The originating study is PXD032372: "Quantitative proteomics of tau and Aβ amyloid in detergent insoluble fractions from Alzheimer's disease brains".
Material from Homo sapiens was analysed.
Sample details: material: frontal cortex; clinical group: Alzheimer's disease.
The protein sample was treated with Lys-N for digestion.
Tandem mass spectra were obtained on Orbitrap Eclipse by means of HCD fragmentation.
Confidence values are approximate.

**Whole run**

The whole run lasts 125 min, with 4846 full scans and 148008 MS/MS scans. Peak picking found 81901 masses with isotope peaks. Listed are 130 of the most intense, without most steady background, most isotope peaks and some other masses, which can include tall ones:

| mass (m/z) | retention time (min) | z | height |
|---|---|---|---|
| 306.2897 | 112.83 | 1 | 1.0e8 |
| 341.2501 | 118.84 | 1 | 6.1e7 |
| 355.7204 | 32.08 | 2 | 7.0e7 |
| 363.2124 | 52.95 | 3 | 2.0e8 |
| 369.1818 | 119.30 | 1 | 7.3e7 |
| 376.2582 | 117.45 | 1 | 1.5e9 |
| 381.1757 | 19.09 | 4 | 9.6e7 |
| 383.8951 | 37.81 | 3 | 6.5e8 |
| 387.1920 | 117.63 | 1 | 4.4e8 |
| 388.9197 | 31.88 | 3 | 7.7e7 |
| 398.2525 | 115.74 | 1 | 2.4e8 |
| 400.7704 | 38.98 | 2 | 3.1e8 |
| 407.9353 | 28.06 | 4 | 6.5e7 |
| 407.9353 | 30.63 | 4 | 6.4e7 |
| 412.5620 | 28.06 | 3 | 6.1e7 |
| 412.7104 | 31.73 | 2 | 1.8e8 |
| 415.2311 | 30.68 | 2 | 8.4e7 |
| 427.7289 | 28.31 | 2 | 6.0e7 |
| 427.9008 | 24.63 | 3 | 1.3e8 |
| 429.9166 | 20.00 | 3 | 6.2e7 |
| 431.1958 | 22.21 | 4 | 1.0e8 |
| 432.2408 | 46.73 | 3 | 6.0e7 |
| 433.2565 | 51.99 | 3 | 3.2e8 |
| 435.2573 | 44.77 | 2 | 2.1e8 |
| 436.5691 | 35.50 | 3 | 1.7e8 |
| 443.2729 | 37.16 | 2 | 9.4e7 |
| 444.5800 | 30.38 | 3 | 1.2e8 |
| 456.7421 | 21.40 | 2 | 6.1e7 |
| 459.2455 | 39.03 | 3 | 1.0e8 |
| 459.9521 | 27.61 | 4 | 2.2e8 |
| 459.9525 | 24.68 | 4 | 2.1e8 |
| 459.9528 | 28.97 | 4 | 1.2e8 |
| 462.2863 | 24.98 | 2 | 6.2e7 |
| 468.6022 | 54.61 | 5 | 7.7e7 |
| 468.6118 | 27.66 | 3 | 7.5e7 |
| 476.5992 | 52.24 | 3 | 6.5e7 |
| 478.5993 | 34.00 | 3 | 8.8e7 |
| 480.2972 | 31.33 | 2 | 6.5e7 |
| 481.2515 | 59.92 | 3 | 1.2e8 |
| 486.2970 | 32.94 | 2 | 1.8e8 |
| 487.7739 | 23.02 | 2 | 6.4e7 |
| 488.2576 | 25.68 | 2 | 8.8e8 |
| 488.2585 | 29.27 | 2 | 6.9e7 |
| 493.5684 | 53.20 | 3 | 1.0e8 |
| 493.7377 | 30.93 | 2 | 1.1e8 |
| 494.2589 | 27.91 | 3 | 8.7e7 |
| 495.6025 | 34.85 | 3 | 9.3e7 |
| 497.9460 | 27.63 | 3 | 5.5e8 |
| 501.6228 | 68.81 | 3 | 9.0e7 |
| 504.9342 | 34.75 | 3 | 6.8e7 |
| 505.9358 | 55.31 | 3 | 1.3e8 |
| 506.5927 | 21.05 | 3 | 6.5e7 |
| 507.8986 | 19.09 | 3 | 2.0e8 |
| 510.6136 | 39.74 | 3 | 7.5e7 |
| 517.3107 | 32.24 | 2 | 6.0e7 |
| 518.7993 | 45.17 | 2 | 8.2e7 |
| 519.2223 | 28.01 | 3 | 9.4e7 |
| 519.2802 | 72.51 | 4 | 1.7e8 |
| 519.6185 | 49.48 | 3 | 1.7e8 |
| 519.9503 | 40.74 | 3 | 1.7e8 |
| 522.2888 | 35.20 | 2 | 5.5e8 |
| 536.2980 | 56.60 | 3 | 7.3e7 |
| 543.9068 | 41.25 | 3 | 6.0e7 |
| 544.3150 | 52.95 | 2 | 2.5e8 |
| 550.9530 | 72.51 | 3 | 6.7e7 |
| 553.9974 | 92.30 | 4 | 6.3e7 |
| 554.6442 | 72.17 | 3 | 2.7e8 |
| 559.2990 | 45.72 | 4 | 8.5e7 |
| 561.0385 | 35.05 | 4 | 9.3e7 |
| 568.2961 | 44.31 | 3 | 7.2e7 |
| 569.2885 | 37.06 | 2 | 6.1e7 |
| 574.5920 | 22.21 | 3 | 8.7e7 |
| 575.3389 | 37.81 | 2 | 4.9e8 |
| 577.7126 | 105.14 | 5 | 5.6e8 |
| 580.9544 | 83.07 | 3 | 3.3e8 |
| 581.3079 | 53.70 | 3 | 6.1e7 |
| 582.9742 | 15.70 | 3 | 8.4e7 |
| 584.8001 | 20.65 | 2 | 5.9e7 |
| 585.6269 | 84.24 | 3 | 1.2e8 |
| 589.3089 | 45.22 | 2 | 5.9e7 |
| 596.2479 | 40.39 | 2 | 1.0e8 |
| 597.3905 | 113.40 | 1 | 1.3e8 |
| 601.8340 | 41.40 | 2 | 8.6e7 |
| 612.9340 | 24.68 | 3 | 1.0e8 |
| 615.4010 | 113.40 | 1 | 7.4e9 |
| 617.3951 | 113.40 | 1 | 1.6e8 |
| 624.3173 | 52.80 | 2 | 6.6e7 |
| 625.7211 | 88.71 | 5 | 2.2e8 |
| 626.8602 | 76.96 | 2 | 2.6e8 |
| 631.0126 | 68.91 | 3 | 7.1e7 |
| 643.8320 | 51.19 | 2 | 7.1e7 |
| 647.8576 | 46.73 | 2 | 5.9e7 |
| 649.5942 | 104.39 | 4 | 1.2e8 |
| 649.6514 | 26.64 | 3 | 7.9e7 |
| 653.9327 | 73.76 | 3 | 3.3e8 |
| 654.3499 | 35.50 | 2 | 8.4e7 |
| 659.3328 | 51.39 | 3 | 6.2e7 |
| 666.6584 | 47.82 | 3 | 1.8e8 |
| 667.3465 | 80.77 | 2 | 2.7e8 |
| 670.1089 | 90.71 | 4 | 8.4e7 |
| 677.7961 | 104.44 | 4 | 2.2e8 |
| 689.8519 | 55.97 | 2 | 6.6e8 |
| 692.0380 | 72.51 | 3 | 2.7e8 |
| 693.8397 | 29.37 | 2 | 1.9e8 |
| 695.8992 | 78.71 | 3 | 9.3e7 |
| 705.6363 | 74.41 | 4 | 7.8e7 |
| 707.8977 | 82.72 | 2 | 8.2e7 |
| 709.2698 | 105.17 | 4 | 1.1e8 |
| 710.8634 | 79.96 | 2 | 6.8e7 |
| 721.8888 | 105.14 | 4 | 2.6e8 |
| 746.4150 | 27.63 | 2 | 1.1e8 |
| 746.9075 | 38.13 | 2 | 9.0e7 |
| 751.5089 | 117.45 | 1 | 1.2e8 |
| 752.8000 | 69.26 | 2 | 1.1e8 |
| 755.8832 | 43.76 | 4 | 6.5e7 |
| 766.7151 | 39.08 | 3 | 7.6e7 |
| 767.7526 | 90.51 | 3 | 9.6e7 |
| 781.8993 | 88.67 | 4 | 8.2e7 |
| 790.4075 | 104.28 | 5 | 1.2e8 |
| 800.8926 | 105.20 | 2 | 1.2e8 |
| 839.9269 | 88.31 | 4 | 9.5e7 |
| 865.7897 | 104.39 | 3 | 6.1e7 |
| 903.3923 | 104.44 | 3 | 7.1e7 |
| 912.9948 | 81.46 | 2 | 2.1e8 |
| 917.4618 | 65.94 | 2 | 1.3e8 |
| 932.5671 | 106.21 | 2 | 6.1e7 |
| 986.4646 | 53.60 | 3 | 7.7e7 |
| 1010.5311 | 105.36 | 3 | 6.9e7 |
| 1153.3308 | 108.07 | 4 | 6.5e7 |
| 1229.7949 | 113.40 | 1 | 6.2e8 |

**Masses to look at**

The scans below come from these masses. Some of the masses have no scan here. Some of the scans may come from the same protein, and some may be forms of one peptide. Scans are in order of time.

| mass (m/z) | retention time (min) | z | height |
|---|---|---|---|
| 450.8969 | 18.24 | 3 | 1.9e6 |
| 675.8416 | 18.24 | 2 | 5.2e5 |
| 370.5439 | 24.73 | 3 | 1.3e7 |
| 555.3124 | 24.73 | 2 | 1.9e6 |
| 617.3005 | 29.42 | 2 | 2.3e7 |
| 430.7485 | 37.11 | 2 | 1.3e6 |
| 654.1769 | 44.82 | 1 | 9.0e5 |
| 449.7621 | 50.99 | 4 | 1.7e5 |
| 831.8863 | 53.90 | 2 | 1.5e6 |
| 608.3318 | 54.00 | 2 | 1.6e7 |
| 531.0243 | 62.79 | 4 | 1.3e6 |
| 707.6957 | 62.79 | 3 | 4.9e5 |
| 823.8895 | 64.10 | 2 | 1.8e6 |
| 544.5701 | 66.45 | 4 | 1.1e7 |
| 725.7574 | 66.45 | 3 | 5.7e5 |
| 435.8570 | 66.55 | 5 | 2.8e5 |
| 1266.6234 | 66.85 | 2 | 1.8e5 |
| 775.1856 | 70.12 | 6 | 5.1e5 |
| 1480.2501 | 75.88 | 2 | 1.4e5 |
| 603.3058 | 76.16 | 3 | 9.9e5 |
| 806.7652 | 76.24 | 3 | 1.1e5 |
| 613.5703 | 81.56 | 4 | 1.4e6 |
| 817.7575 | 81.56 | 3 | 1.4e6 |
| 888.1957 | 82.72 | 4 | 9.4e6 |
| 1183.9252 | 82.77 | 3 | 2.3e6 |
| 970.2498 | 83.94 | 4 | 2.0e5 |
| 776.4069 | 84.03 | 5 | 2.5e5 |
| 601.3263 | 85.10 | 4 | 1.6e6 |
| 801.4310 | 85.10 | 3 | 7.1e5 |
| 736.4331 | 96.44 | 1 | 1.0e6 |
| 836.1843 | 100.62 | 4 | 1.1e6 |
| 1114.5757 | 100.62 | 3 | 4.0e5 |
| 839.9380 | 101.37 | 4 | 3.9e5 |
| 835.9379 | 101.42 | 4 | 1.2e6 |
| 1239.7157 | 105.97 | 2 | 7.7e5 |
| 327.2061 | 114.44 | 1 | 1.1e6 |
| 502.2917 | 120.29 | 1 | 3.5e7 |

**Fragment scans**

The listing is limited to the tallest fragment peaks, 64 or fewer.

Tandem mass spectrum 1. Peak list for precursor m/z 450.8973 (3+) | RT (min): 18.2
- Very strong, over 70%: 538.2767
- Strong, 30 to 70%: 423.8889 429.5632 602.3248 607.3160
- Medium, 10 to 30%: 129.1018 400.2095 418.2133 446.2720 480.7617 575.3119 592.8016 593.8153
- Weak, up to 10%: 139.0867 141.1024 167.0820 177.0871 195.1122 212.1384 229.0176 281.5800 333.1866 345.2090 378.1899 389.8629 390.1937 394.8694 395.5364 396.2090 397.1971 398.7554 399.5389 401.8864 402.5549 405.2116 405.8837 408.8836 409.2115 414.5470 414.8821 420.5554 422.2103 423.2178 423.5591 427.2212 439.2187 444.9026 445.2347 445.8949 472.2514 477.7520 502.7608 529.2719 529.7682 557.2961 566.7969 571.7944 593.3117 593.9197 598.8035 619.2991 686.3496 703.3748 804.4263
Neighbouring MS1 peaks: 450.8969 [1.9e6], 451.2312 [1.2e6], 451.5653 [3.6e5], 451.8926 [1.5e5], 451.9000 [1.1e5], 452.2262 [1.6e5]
Candidates, best first:
1. M[Oxidation]KDRTQELRSA | very strong
Annotation:
177.0871  y2
212.1384  b2-CH4SO
333.1866  y3
401.8864  y10 3+
429.5632  parent-CH4SO 3+
444.9026  parent-H2O 3+
445.2347  parent-H2O 3+ isotope
446.2720  y4
472.2514  y8-NH3 2+
480.7617  y8 2+
529.2719  y9-H2O 2+
529.7682  y9-NH3 2+
538.2767  y9 2+
557.2961  y5-H2O
575.3119  y5
593.3117  y10-H2O 2+
593.8153  y10-NH3 2+
602.3248  y10 2+
686.3496  y6-NH3
703.3748  y6
804.4263  y7

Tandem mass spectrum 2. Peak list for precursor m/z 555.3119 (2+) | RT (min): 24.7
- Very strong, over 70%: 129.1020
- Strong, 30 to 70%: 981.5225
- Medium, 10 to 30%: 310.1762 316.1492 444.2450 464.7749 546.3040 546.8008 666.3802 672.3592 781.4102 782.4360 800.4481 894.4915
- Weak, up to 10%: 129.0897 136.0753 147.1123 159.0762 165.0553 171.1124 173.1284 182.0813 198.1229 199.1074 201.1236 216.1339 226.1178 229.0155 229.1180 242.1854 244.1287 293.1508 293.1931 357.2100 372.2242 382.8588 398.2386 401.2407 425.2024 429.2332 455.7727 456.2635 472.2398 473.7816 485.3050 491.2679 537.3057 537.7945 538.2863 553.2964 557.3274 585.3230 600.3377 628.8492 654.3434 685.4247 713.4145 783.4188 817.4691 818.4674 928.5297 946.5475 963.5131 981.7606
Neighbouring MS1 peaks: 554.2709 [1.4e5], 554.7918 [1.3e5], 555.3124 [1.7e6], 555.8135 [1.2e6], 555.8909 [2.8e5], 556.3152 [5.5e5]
Candidates, best first:
1. KSIDLKDKY | very strong
Annotation:
136.0753  immonium Y
173.1284  internal SI-CO
182.0813  y1
198.1229  b2-H2O
199.1074  b2-NH3
201.1236  internal SI
216.1339  b2
229.1180  internal ID
242.1854  internal LK
244.1287  internal KD
293.1508  y2-NH3
310.1762  y2
316.1492  internal SID
357.2100  internal DLK
372.2242  internal KDK
425.2024  y3
429.2332  internal SIDL
444.2450  b4
455.7727  b8-H2O 2+
456.2635  b8-NH3 2+
464.7749  b8 2+
472.2398  internal DLKD
485.3050  internal LKDK
491.2679  y8 2+
546.3040  parent-H2O 2+
546.8008  parent-NH3 2+
553.2964  y4
557.3274  b5
666.3802  y5
685.4247  b6
781.4102  y6
782.4360  b7-H2O
783.4188  b7-NH3
800.4481  b7
894.4915  y7
963.5131  y8-H2O
981.5225  y8

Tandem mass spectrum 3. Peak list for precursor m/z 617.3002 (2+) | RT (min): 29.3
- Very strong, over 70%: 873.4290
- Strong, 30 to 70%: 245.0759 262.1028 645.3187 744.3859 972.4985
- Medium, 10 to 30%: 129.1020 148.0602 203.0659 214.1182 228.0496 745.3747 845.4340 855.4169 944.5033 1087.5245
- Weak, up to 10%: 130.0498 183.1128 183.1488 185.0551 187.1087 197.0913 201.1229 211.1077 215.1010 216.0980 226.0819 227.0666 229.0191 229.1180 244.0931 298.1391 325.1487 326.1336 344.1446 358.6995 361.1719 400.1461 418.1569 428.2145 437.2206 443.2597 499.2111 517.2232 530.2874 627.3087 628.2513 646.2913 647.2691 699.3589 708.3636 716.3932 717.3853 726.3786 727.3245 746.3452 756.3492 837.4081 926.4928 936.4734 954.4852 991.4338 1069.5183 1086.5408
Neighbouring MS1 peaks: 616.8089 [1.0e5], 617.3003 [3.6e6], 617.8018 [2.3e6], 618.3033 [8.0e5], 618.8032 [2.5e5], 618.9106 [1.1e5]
Candidates, best first:
1. KVGGTSDVEVNE | very strong
Annotation:
130.0498  y1-H2O
148.0602  y1
185.0551  internal SD-H2O
187.1087  internal DV-CO
201.1229  internal VE-CO
203.0659  internal SD
211.1077  internal VE-H2O
214.1182  internal VN
215.1010  internal DV
216.0980  internal GGT
229.1180  internal VE
244.0931  y2-H2O
245.0759  y2-NH3
262.1028  y2
344.1446  y3-NH3
361.1719  y3
428.2145  b9-H2O 2+
437.2206  b9 2+
443.2597  b5
530.2874  b6
627.3087  b7-H2O
645.3187  b7
716.3932  a8
726.3786  b8-H2O
744.3859  b8
845.4340  a9
855.4169  b9-H2O
873.4290  b9
944.5033  a10
954.4852  b10-H2O
972.4985  b10
1069.5183  b11-NH3
1086.5408  b11

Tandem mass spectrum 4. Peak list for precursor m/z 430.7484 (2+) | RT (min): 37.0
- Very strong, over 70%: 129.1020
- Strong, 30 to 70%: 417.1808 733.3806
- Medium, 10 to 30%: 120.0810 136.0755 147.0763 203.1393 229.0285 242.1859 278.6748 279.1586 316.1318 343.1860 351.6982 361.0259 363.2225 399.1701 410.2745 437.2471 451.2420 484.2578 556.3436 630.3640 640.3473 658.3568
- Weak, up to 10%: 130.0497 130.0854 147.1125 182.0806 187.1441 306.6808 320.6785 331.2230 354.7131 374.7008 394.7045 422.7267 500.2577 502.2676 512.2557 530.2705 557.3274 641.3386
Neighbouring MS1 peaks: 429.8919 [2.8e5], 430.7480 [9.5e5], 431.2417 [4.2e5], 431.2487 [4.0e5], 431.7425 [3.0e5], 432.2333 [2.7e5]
Candidates, best first:
1. KIPAM[Oxidation]TIA | strong
Annotation:
203.1393  y2
242.1859  b2
279.1586  b5 2+
320.6785  b6-H2O 2+
410.2745  b4
630.3640  a6
640.3473  b6-H2O
658.3568  b6

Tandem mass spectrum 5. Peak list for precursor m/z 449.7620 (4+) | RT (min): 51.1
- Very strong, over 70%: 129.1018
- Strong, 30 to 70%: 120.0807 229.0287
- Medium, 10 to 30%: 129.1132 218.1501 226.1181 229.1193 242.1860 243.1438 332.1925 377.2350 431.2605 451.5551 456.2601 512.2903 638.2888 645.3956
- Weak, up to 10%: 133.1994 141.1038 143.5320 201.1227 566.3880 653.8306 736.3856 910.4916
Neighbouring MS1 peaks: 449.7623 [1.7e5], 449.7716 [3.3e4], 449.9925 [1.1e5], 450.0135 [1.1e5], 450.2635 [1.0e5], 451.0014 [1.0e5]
Candidates, best first:
1. KNVKDPVEIQTLVNKA | strong
Annotation:
201.1227  y2-NH3
218.1501  y2
226.1181  b2-NH3
243.1438  b2
332.1925  y3
431.2605  y4
512.2903  b9 2+
645.3956  y6
910.4916  b8

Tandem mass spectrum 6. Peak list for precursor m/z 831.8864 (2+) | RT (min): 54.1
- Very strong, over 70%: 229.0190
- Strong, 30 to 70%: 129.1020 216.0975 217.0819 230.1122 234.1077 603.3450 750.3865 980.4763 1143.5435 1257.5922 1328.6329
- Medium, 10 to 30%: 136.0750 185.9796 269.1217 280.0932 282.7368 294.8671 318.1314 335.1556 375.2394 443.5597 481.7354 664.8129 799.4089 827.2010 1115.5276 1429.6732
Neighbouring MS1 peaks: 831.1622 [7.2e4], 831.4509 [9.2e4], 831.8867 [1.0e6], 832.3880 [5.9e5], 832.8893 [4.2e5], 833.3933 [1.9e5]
Candidates, best first:
1. KFVEVM[Oxidation]TEYNATQS | very strong
Annotation:
136.0750  immonium Y
216.0975  y2-H2O
217.0819  y2-NH3
230.1122  internal TQ
234.1077  y2
318.1314  y3-NH3
335.1556  y3
375.2394  b3
481.7354  b8-H2O 2+
603.3450  b5
664.8129  b11 2+
750.3865  b6
980.4763  b8
1143.5435  b9
1257.5922  b10
1328.6329  b11
1429.6732  b12

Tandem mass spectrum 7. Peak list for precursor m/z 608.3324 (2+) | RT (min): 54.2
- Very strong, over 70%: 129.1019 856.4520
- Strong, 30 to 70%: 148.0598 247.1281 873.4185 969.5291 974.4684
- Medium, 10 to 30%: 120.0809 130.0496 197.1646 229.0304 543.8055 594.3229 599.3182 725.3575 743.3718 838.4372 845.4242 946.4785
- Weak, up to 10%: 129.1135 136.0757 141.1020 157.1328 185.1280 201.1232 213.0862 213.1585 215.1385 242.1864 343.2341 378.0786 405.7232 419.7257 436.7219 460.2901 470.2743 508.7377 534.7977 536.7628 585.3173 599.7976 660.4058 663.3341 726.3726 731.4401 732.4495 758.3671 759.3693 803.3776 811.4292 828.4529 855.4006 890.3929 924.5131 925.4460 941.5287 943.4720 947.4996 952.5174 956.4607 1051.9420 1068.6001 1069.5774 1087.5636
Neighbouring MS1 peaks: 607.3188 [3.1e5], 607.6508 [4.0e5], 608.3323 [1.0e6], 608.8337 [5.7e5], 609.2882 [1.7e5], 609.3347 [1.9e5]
Candidates, best first:
1. KNAGVEGSLIVE | very strong
Annotation:
130.0496  y1-H2O
148.0598  y1
247.1281  y2
419.7257  b9-H2O 2+
470.2743  b5
534.7977  b11 2+
599.3182  b6
725.3575  b8-H2O
743.3718  b8
828.4529  a9
838.4372  b9-H2O
856.4520  b9
952.5174  b10-NH3
969.5291  b10
1068.6001  b11
1087.5636  y11

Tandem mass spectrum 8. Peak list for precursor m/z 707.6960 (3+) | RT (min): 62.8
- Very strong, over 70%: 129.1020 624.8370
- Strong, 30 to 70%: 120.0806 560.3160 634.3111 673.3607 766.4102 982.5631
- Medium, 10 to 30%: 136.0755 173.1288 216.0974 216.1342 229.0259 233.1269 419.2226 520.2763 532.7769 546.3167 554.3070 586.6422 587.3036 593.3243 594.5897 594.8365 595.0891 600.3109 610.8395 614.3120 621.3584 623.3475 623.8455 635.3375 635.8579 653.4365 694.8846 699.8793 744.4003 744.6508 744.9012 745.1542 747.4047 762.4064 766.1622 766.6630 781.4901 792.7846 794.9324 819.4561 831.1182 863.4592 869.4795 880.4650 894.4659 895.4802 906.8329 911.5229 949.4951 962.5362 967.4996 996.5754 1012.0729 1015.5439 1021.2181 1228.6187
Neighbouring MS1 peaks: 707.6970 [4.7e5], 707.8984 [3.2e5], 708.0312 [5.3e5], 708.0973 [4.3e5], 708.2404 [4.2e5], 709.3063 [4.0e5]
Candidates, best first:
1. KFDRGYISPYFINTSKGQ | strong
Annotation:
120.0806  immonium F
136.0755  immonium Y
419.2226  y4
520.2763  y5
532.7769  b9 2+
587.3036  b5-NH3
614.3120  b10 2+
634.3111  y6
744.4003  b12 2+
744.9012  b12 2+ isotope
747.4047  y7
880.4650  b7
894.4659  y8
949.4951  b8-H2O
967.4996  b8

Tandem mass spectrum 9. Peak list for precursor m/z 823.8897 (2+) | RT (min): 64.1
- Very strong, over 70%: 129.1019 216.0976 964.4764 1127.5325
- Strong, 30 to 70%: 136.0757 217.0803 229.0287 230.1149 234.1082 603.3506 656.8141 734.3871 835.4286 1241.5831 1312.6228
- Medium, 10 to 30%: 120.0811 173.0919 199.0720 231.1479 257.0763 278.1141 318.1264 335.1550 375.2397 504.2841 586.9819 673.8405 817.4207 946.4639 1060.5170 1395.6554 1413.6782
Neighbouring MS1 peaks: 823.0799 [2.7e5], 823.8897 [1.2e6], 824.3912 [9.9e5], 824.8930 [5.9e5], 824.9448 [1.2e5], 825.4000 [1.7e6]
Against scan 6, this peptide measures about 15.99 Da lighter. Recurring here: scan 6's b3, b5, y2 and y3. Moved by the same mass: scan 6's b6 to 734.3871, b8 to 964.4764, b9 to 1127.5325, b10 to 1241.5831, b11 to 1312.6228.
Candidates, best first:
1. KFVEVMTEYNATQS | very strong
Annotation:
120.0811  immonium F
136.0757  immonium Y
173.0919  internal AT
216.0976  y2-H2O
217.0803  y2-NH3
230.1149  internal TQ
234.1082  y2
278.1141  internal YN
318.1264  y3-NH3
335.1550  y3
375.2397  b3
504.2841  b4
603.3506  b5
656.8141  b11 2+
734.3871  b6
817.4207  b7-H2O
835.4286  b7
946.4639  b8-H2O
964.4764  b8
1127.5325  b9
1241.5831  b10
1312.6228  b11
1395.6554  b12-H2O
1413.6782  b12

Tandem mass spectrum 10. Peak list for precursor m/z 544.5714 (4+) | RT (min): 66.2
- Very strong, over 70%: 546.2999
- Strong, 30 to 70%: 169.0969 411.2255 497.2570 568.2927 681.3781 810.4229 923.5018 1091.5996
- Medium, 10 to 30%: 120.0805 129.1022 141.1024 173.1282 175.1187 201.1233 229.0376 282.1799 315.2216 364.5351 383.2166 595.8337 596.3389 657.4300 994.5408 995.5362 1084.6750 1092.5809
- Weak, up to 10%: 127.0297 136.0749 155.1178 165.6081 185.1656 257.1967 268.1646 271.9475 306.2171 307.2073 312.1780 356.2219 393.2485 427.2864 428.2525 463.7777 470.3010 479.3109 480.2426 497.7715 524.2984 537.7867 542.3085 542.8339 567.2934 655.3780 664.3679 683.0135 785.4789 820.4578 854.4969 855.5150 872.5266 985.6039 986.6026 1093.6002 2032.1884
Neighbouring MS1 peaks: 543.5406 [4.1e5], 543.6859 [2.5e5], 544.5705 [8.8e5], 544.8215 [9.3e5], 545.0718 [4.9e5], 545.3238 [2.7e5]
Candidates, best first:
1. KKISSIQSIVPALEIANAHR | very strong
Annotation:
129.1022  b2 2+
141.1024  internal PA-CO
169.0969  internal PA
173.1282  internal IS-CO
175.1187  y1
201.1233  internal IS
257.1967  b2
268.1646  internal VPA
282.1799  internal PAL
312.1780  y2
364.5351  y10 3+
383.2166  y3
393.2485  b7 2+
411.2255  internal PALE
428.2525  b8-NH3 2+
497.2570  y4
497.7715  y9 2+
537.7867  y10-NH3 2+
542.8339  b10 2+
546.2999  y10 2+
568.2927  y5
595.8337  y11 2+
596.3389  y11 2+ isotope
657.4300  b6
681.3781  y6
785.4789  b7
810.4229  y7
854.4969  b8-H2O
872.5266  b8
923.5018  y8
985.6039  b9
986.6026  b9 isotope
994.5408  y9
995.5362  y9 isotope
1084.6750  b10
1091.5996  y10

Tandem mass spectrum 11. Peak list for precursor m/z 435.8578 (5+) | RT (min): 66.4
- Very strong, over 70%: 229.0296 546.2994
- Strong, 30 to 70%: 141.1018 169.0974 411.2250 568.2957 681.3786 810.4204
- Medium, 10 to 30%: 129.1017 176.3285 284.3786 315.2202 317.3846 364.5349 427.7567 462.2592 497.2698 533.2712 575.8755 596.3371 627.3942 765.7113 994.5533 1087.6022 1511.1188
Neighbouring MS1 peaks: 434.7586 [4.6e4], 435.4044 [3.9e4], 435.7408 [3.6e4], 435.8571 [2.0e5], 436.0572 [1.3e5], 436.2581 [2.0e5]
The same neutral mass as scan 10, in a different charge state and at about the same time. The peaks in common include that scan's b2 2+, y5, y6, y7, y9, y10 2+ and y10 3+.
Candidates, best first:
1. KKISSIQSIVPALEIANAHR | strong
Annotation:
129.1017  b2 2+
141.1018  internal PA-CO
169.0974  internal PA
364.5349  y10 3+
411.2250  internal PALE
427.7567  b8-H2O 2+
462.2592  y8 2+
546.2994  y10 2+
568.2957  y5
681.3786  y6
810.4204  y7
994.5533  y9

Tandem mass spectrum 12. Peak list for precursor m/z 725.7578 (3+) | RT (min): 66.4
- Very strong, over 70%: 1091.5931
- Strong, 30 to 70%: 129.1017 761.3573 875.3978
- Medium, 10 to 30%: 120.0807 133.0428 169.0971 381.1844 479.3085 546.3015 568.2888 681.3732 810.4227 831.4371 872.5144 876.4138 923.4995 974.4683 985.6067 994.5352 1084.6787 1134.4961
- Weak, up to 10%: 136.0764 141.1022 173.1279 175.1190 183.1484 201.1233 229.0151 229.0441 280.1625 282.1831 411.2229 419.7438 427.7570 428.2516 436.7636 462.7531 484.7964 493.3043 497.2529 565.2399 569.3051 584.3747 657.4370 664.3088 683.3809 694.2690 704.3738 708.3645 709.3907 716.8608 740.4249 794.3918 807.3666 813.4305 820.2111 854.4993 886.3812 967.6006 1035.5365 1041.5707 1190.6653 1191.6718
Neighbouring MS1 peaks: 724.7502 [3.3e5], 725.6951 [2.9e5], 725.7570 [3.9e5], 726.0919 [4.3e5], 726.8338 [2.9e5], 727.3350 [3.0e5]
Same neutral mass as scan 11, in a different charge state and at about the same time. Shared peaks include scan 11's b2 2+, y5, y6, y7, y9 and y10 2+.
Candidates, best first:
1. KKISSIQSIVPALEIANAHR | very strong
Annotation:
129.1017  b2 2+
141.1022  internal PA-CO
169.0971  internal PA
173.1279  internal IS-CO
175.1190  y1
201.1233  internal IS
282.1831  internal PAL
411.2229  internal PALE
427.7570  b8-H2O 2+
428.2516  b8-NH3 2+
436.7636  b8 2+
484.7964  b9-NH3 2+
493.3043  b9 2+
497.2529  y4
546.3015  y10 2+
568.2888  y5
657.4370  b6
681.3732  y6
810.4227  y7
854.4993  b8-H2O
872.5144  b8
923.4995  y8
967.6006  b9-H2O
985.6067  b9
994.5352  y9
1084.6787  b10
1091.5931  y10
1190.6653  y11
1191.6718  y11 isotope
Probable second peptide in the scan: KQLTLSC[Carbamidomethyl]PLC[Carbamidomethyl]VNPVC[Carbamidomethyl]RET, charge 3, m/z 725.70; its peaks: y4 565.2399, b5 584.3747, y5 664.3088, y6 761.3573, b7 831.4371, y7 875.3978, y8 974.4683, b9 1041.5707, y9 1134.4961

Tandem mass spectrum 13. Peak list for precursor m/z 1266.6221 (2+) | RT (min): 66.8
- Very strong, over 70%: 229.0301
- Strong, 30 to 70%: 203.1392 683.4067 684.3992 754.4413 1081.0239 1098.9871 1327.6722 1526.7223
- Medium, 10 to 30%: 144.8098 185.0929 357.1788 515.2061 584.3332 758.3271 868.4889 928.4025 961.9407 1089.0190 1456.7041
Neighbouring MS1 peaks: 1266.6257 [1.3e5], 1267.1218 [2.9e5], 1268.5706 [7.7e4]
Candidates, best first:
1. KLVQDVANNTNEEAGDGTTTATVLA | strong
Annotation:
203.1392  y2
584.3332  b5
683.4067  b6
754.4413  b7
868.4889  b8
1526.7223  b14

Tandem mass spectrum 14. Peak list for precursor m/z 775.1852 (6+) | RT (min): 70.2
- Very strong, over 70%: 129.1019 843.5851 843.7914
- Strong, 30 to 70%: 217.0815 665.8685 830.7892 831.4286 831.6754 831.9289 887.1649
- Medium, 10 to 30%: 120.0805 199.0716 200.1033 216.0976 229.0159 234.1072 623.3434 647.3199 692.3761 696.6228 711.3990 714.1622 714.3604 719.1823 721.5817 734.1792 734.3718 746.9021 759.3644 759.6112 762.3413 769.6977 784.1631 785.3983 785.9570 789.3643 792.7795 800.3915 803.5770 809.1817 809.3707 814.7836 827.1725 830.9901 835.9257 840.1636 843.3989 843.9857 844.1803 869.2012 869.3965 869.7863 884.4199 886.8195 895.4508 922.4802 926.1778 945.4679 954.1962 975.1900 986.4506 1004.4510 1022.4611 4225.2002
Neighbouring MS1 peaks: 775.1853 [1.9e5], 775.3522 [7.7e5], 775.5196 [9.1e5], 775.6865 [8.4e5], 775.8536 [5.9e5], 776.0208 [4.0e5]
Candidates, best first: no reliable match

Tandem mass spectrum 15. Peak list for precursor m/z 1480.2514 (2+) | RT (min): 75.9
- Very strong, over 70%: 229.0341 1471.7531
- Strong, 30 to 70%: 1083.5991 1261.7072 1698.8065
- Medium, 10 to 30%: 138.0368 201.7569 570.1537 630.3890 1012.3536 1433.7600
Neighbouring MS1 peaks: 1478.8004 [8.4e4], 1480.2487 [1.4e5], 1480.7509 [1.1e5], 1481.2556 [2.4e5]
Candidates, best first:
1. KLVQDVANNTNEEAGDGTTTATVLARSIA | weak
Annotation:
630.3890  y6
1083.5991  b10
1261.7072  y13
1433.7600  y15
1471.7531  parent-NH3 2+
1698.8065  b16

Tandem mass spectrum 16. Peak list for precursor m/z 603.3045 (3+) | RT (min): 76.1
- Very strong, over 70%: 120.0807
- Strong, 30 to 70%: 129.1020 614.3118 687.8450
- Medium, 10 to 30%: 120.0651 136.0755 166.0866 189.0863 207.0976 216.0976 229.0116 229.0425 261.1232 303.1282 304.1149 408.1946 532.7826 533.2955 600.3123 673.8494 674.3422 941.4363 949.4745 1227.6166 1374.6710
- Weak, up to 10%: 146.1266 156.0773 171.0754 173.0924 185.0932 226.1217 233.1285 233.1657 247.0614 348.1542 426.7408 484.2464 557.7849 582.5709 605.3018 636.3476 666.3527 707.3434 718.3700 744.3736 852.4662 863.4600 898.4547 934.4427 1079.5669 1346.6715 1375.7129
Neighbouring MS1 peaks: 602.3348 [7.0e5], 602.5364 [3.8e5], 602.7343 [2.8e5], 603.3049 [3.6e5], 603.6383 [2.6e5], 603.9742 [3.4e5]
Against scan 8, the neutral mass is about 313.17 Da lighter. Recurring here: that scan's b9 2+ and b10 2+. Moved by the same mass: scan 8's y5 to 207.0976 (y2 here).
Candidates, best first:
1. KFDRGYISPYFINTS | strong
Annotation:
120.0807  immonium F
136.0755  immonium Y
185.0932  internal SP
189.0863  y2-H2O
207.0976  y2
216.0976  internal NT
233.1285  internal PY-CO
261.1232  internal PY
303.1282  y3-H2O
304.1149  y3-NH3
348.1542  internal SPY
408.1946  internal PYF
484.2464  b8 2+
532.7826  b9 2+
605.3018  b10-H2O 2+
614.3118  b10 2+
687.8450  b11 2+
744.3736  b12 2+
949.4745  b8-H2O
1227.6166  b10
1374.6710  b11

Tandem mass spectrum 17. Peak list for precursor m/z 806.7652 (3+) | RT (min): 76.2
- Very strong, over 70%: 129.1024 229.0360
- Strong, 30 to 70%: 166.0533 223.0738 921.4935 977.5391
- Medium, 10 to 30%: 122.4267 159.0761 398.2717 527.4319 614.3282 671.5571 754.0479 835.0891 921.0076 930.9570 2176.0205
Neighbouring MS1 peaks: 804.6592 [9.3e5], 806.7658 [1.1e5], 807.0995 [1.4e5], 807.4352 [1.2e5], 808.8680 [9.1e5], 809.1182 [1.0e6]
Candidates, best first:
1. KGVITVKDGKTLNDELEIIEGM[Oxidation] | weak
Annotation:
159.0761  y2-CH4SO
166.0533  y1
223.0738  y2
398.2717  b4
921.0076  b17 2+
977.5391  b18 2+

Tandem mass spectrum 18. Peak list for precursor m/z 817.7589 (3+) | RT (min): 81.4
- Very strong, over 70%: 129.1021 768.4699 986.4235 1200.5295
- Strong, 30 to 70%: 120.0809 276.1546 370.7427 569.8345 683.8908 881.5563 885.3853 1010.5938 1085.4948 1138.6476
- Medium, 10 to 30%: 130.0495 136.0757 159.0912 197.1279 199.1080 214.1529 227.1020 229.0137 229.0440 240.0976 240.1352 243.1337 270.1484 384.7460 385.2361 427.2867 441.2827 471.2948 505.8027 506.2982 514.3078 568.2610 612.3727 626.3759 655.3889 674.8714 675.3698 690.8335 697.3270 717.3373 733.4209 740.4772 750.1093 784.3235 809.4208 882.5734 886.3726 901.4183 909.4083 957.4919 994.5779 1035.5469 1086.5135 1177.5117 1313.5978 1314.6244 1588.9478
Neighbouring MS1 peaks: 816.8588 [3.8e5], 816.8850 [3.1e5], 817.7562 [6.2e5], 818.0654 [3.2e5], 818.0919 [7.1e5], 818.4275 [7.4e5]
Candidates, best first:
1. KRIQEIIEQLDVTTSEYEKE | very strong
Annotation:
130.0495  y1-H2O
136.0757  immonium Y
243.1337  internal EI
276.1546  y2
384.7460  b6 2+
441.2827  b7 2+
505.8027  b8 2+
568.2610  y4
569.8345  b9 2+
626.3759  b10 2+
655.3889  b5
674.8714  b11-H2O 2+
675.3698  b11-NH3 2+
683.8908  b11 2+
733.4209  b12 2+
740.4772  a6
768.4699  b6
784.3235  y6
881.5563  b7
885.3853  y7
986.4235  y8
1010.5938  b8
1085.4948  y9
1138.6476  b9
1200.5295  y10
1313.5978  y11

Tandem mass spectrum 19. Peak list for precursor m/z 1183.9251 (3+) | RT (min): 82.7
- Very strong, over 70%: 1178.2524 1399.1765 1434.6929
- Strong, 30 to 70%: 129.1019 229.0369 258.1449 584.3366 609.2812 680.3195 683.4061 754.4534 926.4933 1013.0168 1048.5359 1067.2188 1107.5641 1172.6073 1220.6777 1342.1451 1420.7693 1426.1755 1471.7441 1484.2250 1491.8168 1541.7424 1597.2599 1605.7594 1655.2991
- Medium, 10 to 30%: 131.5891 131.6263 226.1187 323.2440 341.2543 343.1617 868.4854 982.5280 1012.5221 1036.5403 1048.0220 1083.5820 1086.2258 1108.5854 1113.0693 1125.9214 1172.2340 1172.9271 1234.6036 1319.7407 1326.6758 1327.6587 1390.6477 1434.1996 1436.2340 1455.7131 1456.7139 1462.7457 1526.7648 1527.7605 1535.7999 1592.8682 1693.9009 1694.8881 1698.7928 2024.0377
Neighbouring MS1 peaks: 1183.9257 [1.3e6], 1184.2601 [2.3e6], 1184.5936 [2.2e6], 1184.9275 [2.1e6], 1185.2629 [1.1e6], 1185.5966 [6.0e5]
Relative to scan 13, the neutral mass is about 1017.52 Da heavier. The peaks in common include that scan's b5, b6, b7 and b8. Shifted by that mass: scan 13's y2 to 1220.6777 (y11 here).
Candidates, best first:
1. KLVQDVANNTNEEAGDGTTTATVLARSIAKEGFE | very strong
Annotation:
258.1449  internal KE
323.2440  b3-H2O
341.2543  b3
343.1617  internal VQD
584.3366  b5
609.2812  y5
680.3195  y6
683.4061  b6
754.4534  b7
868.4854  b8
926.4933  y18 2+
982.5280  b9
1012.5221  y20 2+
1013.0168  y20 2+ isotope
1036.5403  y9
1048.0220  y21 2+
1083.5820  b10
1107.5641  y10
1178.2524  parent-NH3 3+
1220.6777  y11
1319.7407  y12
1326.6758  b12
1420.7693  y13
1434.1996  y28 2+
1455.7131  b13
1456.7139  b13 isotope
1462.7457  b29-NH3 2+
1491.8168  y14
1526.7648  b14
1527.7605  b14 isotope
1592.8682  y15
1693.9009  y16
1698.7928  b16
2024.0377  y20

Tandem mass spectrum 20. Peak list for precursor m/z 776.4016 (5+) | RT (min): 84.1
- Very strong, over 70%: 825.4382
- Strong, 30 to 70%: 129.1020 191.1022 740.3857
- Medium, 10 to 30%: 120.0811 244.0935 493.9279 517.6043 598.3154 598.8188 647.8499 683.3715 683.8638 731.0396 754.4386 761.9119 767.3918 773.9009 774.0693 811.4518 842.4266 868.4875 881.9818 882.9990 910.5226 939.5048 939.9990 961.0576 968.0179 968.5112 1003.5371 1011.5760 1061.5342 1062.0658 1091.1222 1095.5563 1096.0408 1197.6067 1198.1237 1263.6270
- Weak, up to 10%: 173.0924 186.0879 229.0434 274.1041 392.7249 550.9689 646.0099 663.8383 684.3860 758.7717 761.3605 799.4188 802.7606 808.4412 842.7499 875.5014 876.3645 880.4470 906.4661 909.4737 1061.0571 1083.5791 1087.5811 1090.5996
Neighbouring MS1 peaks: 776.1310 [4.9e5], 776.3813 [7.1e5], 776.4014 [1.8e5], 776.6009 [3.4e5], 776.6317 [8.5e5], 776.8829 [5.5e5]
Compared with scan 19, this peptide measures about 328.22 Da heavier. Shared peaks include that scan's b7, b8 and b10. Shifted by that mass, divided by the ion's charge: scan 19's y18 2+ to 1090.5996 (y21 2+ here).
Candidates, best first:
1. KLVQDVANNTNEEAGDGTTTATVLARSIAKEGFEKIS | strong
Annotation:
120.0811  immonium F
663.8383  b12 2+
754.4386  b7
808.4412  y24 3+
868.4875  b8
910.5226  y17 2+
961.0576  y18 2+
1011.5760  y19 2+
1083.5791  b10
1090.5996  y21 2+
1197.6067  b11

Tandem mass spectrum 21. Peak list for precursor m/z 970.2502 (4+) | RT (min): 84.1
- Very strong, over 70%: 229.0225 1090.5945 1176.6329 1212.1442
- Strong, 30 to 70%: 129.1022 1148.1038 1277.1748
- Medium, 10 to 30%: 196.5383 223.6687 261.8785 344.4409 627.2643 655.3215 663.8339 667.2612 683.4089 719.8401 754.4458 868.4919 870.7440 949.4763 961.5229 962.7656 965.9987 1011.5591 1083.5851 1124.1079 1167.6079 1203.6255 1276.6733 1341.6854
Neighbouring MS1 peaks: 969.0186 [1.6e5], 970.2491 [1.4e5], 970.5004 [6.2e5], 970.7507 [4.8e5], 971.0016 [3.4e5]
The same neutral mass as scan 20, at another charge and at about the same time. The peaks in common include that scan's b7, b8, b10, b12 2+, y19 2+ and y21 2+.
Candidates, best first:
1. KLVQDVANNTNEEAGDGTTTATVLARSIAKEGFEKIS | strong
Annotation:
655.3215  b12-NH3 2+
663.8339  b12 2+
683.4089  b6
719.8401  b13-NH3 2+
754.4458  b7
868.4919  b8
965.9987  parent-NH3 4+
1011.5591  y19 2+
1083.5851  b10
1090.5945  y21 2+
1148.1038  y22 2+
1167.6079  y23-H2O 2+
1176.6329  y23 2+
1203.6255  y24-NH3 2+
1212.1442  y24 2+
1276.6733  y25 2+
1277.1748  y25 2+ isotope

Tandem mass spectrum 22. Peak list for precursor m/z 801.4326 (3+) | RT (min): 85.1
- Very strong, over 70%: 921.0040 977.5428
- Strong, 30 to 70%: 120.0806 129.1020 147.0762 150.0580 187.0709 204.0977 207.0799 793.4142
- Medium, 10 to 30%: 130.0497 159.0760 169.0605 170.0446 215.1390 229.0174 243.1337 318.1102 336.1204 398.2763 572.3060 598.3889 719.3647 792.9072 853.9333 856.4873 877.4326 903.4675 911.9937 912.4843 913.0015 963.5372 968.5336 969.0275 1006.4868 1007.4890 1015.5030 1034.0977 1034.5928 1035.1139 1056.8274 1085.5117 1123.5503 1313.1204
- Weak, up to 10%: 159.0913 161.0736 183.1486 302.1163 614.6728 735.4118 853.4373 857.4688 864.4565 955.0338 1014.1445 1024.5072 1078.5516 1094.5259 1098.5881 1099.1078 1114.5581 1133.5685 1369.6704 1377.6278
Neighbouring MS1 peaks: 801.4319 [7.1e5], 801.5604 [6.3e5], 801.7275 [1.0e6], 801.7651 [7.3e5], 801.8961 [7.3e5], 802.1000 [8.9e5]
Candidates, best first:
1. KGVITVKDGKTLNDELEIIEGM | strong
Annotation:
150.0580  y1
207.0799  y2
318.1102  y3-H2O
336.1204  y3
398.2763  b4
598.3889  b6
735.4118  b14 2+
856.4873  b16 2+
911.9937  b17-H2O 2+
912.4843  b17-NH3 2+
921.0040  b17 2+
968.5336  b18-H2O 2+
969.0275  b18-NH3 2+
977.5428  b18 2+
1034.0977  b19 2+
1098.5881  b20 2+

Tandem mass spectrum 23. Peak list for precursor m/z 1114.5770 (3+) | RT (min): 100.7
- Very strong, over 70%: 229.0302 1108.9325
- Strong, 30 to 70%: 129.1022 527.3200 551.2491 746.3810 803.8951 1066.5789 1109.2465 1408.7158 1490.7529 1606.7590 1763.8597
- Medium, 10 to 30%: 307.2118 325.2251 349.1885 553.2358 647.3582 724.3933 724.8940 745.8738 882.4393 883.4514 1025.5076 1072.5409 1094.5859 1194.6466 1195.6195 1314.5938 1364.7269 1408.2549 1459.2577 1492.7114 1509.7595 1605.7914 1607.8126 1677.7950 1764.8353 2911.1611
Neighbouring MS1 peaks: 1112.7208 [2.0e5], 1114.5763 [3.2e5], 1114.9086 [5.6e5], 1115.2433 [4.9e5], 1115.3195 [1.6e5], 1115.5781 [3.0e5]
Candidates, best first:
1. KPVTTPEEIAQVATISAN[Deamidated]GDKEIGNIISDAMK | strong
Annotation:
129.1022  y1-H2O
307.2118  b3-H2O
325.2251  b3
349.1885  y3
527.3200  b5
551.2491  y5
647.3582  b12 2+
724.3933  b14-H2O 2+
724.8940  b14-NH3 2+
745.8738  y14 2+
882.4393  b8
1066.5789  b10
1194.6466  b11
1364.7269  b13
1490.7529  y14
1605.7914  y15
1763.8597  y17

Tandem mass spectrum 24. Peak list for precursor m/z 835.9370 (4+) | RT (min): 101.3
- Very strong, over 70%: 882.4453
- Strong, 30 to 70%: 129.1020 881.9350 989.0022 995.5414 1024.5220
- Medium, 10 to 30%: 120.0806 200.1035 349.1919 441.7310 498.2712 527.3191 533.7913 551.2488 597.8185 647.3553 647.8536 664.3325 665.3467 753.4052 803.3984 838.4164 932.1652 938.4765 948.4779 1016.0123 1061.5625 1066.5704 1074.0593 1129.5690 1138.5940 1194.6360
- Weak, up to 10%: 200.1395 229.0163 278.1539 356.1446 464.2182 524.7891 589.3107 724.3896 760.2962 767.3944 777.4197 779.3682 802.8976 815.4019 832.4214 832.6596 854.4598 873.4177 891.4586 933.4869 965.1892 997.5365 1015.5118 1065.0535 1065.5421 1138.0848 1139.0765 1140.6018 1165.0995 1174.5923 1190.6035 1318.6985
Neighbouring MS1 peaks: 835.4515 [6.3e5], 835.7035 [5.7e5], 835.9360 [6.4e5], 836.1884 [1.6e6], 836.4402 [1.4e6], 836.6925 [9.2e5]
Relative to scan 23, the neutral mass is about 0.99 Da lighter. Recurring here: that scan's b5, b8, b10, b11, b12 2+, y3 and y5.
Candidates, best first:
1. KPVTTPEEIAQVATISANGDKEIGNIISDAMK | very strong
Annotation:
129.1020  y1-H2O
200.1035  internal AQ
278.1539  y2
349.1919  y3
356.1446  internal PEE
441.7310  b8 2+
464.2182  y4
498.2712  b9 2+
524.7891  b10-H2O 2+
527.3191  b5
533.7913  b10 2+
551.2488  y5
589.3107  b11-NH3 2+
597.8185  b11 2+
647.3553  b12 2+
647.8536  b12 2+ isotope
664.3325  y6
724.3896  b14-H2O 2+
753.4052  b7
777.4197  y7
802.8976  y15 2+
803.3984  y15 2+ isotope
838.4164  y16 2+
854.4598  a8
873.4177  y17-NH3 2+
881.9350  y17 2+
882.4453  b8
891.4586  y8
938.4765  y18 2+
948.4779  y9
989.0022  y19 2+
995.5414  b9
1015.5118  y20-H2O 2+
1016.0123  y20-NH3 2+
1024.5220  y20 2+
1061.5625  y10
1065.0535  y21-H2O 2+
1065.5421  b31 3+
1066.5704  b10
1074.0593  y21 2+
1129.5690  y22-NH3 2+
1138.0848  y22 2+
1138.5940  y22 2+ isotope
1140.6018  b22 2+
1165.0995  y23-NH3 2+
1190.6035  y11
1194.6360  b11
1318.6985  y12

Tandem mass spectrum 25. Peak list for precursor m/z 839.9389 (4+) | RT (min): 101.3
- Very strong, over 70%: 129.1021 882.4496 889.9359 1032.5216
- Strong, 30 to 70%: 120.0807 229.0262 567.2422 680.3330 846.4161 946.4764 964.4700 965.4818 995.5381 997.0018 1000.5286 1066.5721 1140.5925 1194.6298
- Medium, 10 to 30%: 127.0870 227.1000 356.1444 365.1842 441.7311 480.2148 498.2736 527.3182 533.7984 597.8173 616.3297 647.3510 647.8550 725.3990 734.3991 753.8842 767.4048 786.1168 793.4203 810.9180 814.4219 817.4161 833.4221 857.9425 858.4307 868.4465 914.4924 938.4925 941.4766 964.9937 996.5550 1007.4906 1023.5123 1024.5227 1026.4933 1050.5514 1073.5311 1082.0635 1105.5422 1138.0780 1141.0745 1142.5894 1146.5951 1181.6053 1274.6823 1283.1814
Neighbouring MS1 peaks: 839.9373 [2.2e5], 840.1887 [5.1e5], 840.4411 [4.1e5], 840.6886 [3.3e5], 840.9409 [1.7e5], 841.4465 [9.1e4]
Relative to scan 24, the neutral mass is about 16.01 Da heavier. Shared peaks include that scan's b9, b9 2+, b10, b10 2+, b11, b11 2+, b12 2+ and b22 2+. Shifted by that mass: that scan's y4 to 480.2148, y5 to 567.2422, y6 to 680.3330, y7 to 793.4203, y9 to 964.4700.
Candidates, best first:
1. KPVTTPEEIAQVATISANGDKEIGNIISDAM[Oxidation]K | very strong
Annotation:
129.1021  y1-H2O
356.1444  internal PEE
365.1842  y3
441.7311  b8 2+
480.2148  y4
498.2736  b9 2+
527.3182  b5
533.7984  b10 2+
567.2422  y5
597.8173  b11 2+
616.3297  y6-CH4SO
647.3510  b12 2+
647.8550  b12 2+ isotope
680.3330  y6
753.8842  y14 2+
793.4203  y7
814.4219  y16-CH4SO 2+
817.4161  b24 3+
846.4161  y16 2+
882.4496  b8
889.9359  y17 2+
946.4764  y18 2+
964.4700  y9
964.9937  y19-CH4SO 2+
965.4818  y9 isotope
995.5381  b9
997.0018  y19 2+
1023.5123  y20-H2O 2+
1032.5216  y20 2+
1066.5721  b10
1073.5311  y21-NH3 2+
1082.0635  y21 2+
1140.5925  b22 2+
1181.6053  y23 2+
1194.6298  b11

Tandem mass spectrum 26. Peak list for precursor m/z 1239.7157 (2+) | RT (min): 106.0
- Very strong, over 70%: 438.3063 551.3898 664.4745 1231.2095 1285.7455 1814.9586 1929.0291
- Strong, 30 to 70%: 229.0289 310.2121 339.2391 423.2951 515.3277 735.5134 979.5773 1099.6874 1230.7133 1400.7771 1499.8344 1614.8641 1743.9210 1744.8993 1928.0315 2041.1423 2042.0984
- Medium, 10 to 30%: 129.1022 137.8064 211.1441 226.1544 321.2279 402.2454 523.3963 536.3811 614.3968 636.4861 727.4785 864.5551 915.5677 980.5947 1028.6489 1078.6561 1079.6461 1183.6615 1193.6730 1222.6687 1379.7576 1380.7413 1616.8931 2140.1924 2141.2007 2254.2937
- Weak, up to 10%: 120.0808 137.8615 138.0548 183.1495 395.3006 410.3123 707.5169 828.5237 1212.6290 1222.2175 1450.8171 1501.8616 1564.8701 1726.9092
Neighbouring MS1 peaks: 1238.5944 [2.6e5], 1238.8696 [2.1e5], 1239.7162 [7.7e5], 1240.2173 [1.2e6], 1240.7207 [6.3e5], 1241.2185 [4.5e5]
Candidates, best first:
1. KPLVIIAEDVDGEALSTLVLNRL | very strong
Annotation:
183.1495  internal PL-CO
211.1441  internal PL
226.1544  b2
310.2121  internal PLV
321.2279  b3-H2O
339.2391  b3
402.2454  y3
410.3123  a4
423.2951  internal PLVI
438.3063  b4
515.3277  y4
523.3963  a5
536.3811  internal PLVII
551.3898  b5
614.3968  y5
664.4745  b6
707.5169  a7
727.4785  y6
735.5134  b7
828.5237  y7
864.5551  b8
915.5677  y8
979.5773  b9
1028.6489  y9
1078.6561  b10
1099.6874  y10
1193.6730  b11
1230.7133  parent-H2O 2+
1231.2095  parent-NH3 2+
1285.7455  y12
1379.7576  b13
1400.7771  y13
1499.8344  y14
1614.8641  y15
1726.9092  y16-NH3
1743.9210  y16
1814.9586  y17
1928.0315  y18
1929.0291  y18 isotope
2041.1423  y19
2140.1924  y20
2141.2007  y20 isotope

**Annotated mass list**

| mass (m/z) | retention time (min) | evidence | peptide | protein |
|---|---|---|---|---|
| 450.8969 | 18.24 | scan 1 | M[Oxidation]KDRTQELRSA | STX1B |
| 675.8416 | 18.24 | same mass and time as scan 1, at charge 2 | M[Oxidation]KDRTQELRSA | STX1B |
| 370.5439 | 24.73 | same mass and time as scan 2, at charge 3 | KSIDLKDKY | HSPD1 |
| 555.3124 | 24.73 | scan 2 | KSIDLKDKY | HSPD1 |
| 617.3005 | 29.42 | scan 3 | KVGGTSDVEVNE | HSPD1 |
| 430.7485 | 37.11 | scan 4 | KIPAM[Oxidation]TIA | HSPD1 |
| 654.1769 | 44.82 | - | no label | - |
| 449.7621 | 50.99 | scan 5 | KNVKDPVEIQTLVNKA | LYRM4 |
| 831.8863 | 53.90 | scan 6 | KFVEVM[Oxidation]TEYNATQS | STX1B |
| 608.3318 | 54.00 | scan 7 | KNAGVEGSLIVE | HSPD1 |
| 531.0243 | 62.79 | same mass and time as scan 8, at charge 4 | KFDRGYISPYFINTSKGQ | HSPD1 |
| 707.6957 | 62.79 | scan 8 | KFDRGYISPYFINTSKGQ | HSPD1 |
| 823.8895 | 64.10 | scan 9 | KFVEVMTEYNATQS | STX1B |
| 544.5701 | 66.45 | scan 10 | KKISSIQSIVPALEIANAHR | HSPD1 |
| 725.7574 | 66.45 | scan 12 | KKISSIQSIVPALEIANAHR | HSPD1 |
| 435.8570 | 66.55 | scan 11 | KKISSIQSIVPALEIANAHR | HSPD1 |
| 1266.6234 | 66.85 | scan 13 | KLVQDVANNTNEEAGDGTTTATVLA | HSPD1 |
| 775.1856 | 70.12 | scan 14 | no label | - |
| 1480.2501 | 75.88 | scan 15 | KLVQDVANNTNEEAGDGTTTATVLARSIA (uncertain) | HSPD1, if the peptide is right |
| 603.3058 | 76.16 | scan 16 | KFDRGYISPYFINTS | HSPD1 |
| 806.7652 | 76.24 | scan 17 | KGVITVKDGKTLNDELEIIEGM[Oxidation] (uncertain) | HSPD1, if the peptide is right |
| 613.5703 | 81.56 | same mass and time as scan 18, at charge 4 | KRIQEIIEQLDVTTSEYEKE | HSPD1 |
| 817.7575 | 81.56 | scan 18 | KRIQEIIEQLDVTTSEYEKE | HSPD1 |
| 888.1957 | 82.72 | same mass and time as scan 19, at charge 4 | KLVQDVANNTNEEAGDGTTTATVLARSIAKEGFE | HSPD1 |
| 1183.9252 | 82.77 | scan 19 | KLVQDVANNTNEEAGDGTTTATVLARSIAKEGFE | HSPD1 |
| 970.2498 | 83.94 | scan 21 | KLVQDVANNTNEEAGDGTTTATVLARSIAKEGFEKIS | HSPD1 |
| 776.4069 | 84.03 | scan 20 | KLVQDVANNTNEEAGDGTTTATVLARSIAKEGFEKIS | HSPD1 |
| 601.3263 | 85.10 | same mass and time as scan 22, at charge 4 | KGVITVKDGKTLNDELEIIEGM | HSPD1 |
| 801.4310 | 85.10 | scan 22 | KGVITVKDGKTLNDELEIIEGM | HSPD1 |
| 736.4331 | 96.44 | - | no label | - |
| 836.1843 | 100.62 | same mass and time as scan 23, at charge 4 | KPVTTPEEIAQVATISAN[Deamidated]GDKEIGNIISDAMK | HSPD1 |
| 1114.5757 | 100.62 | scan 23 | KPVTTPEEIAQVATISAN[Deamidated]GDKEIGNIISDAMK | HSPD1 |
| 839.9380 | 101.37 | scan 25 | KPVTTPEEIAQVATISANGDKEIGNIISDAM[Oxidation]K | HSPD1 |
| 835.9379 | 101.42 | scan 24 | KPVTTPEEIAQVATISANGDKEIGNIISDAMK | HSPD1 |
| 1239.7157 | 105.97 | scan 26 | KPLVIIAEDVDGEALSTLVLNRL | HSPD1 |
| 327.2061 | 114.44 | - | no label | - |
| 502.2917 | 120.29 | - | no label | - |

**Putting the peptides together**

- Scans 1, 6 and 9: 2 peptides of Syntaxin-1B (STX1B, P61266). These scans cover residues 1-11 and 125-138 of its 288 residues.
- Scans 2, 3, 4, 7, 8, 10, 11, 12, 13, 16, 18, 19, 20, 21, 22, 23, 24, 25 and 26: 14 peptides of 60 kDa heat shock protein, mitochondrial (HSPD1, P10809). These scans cover residues 82-90, 96-132, 160-191, 196-235, 249-291, 369-388, 405-416 and 473-492 of its 573 residues. Scans 15 and 17 may belong here too.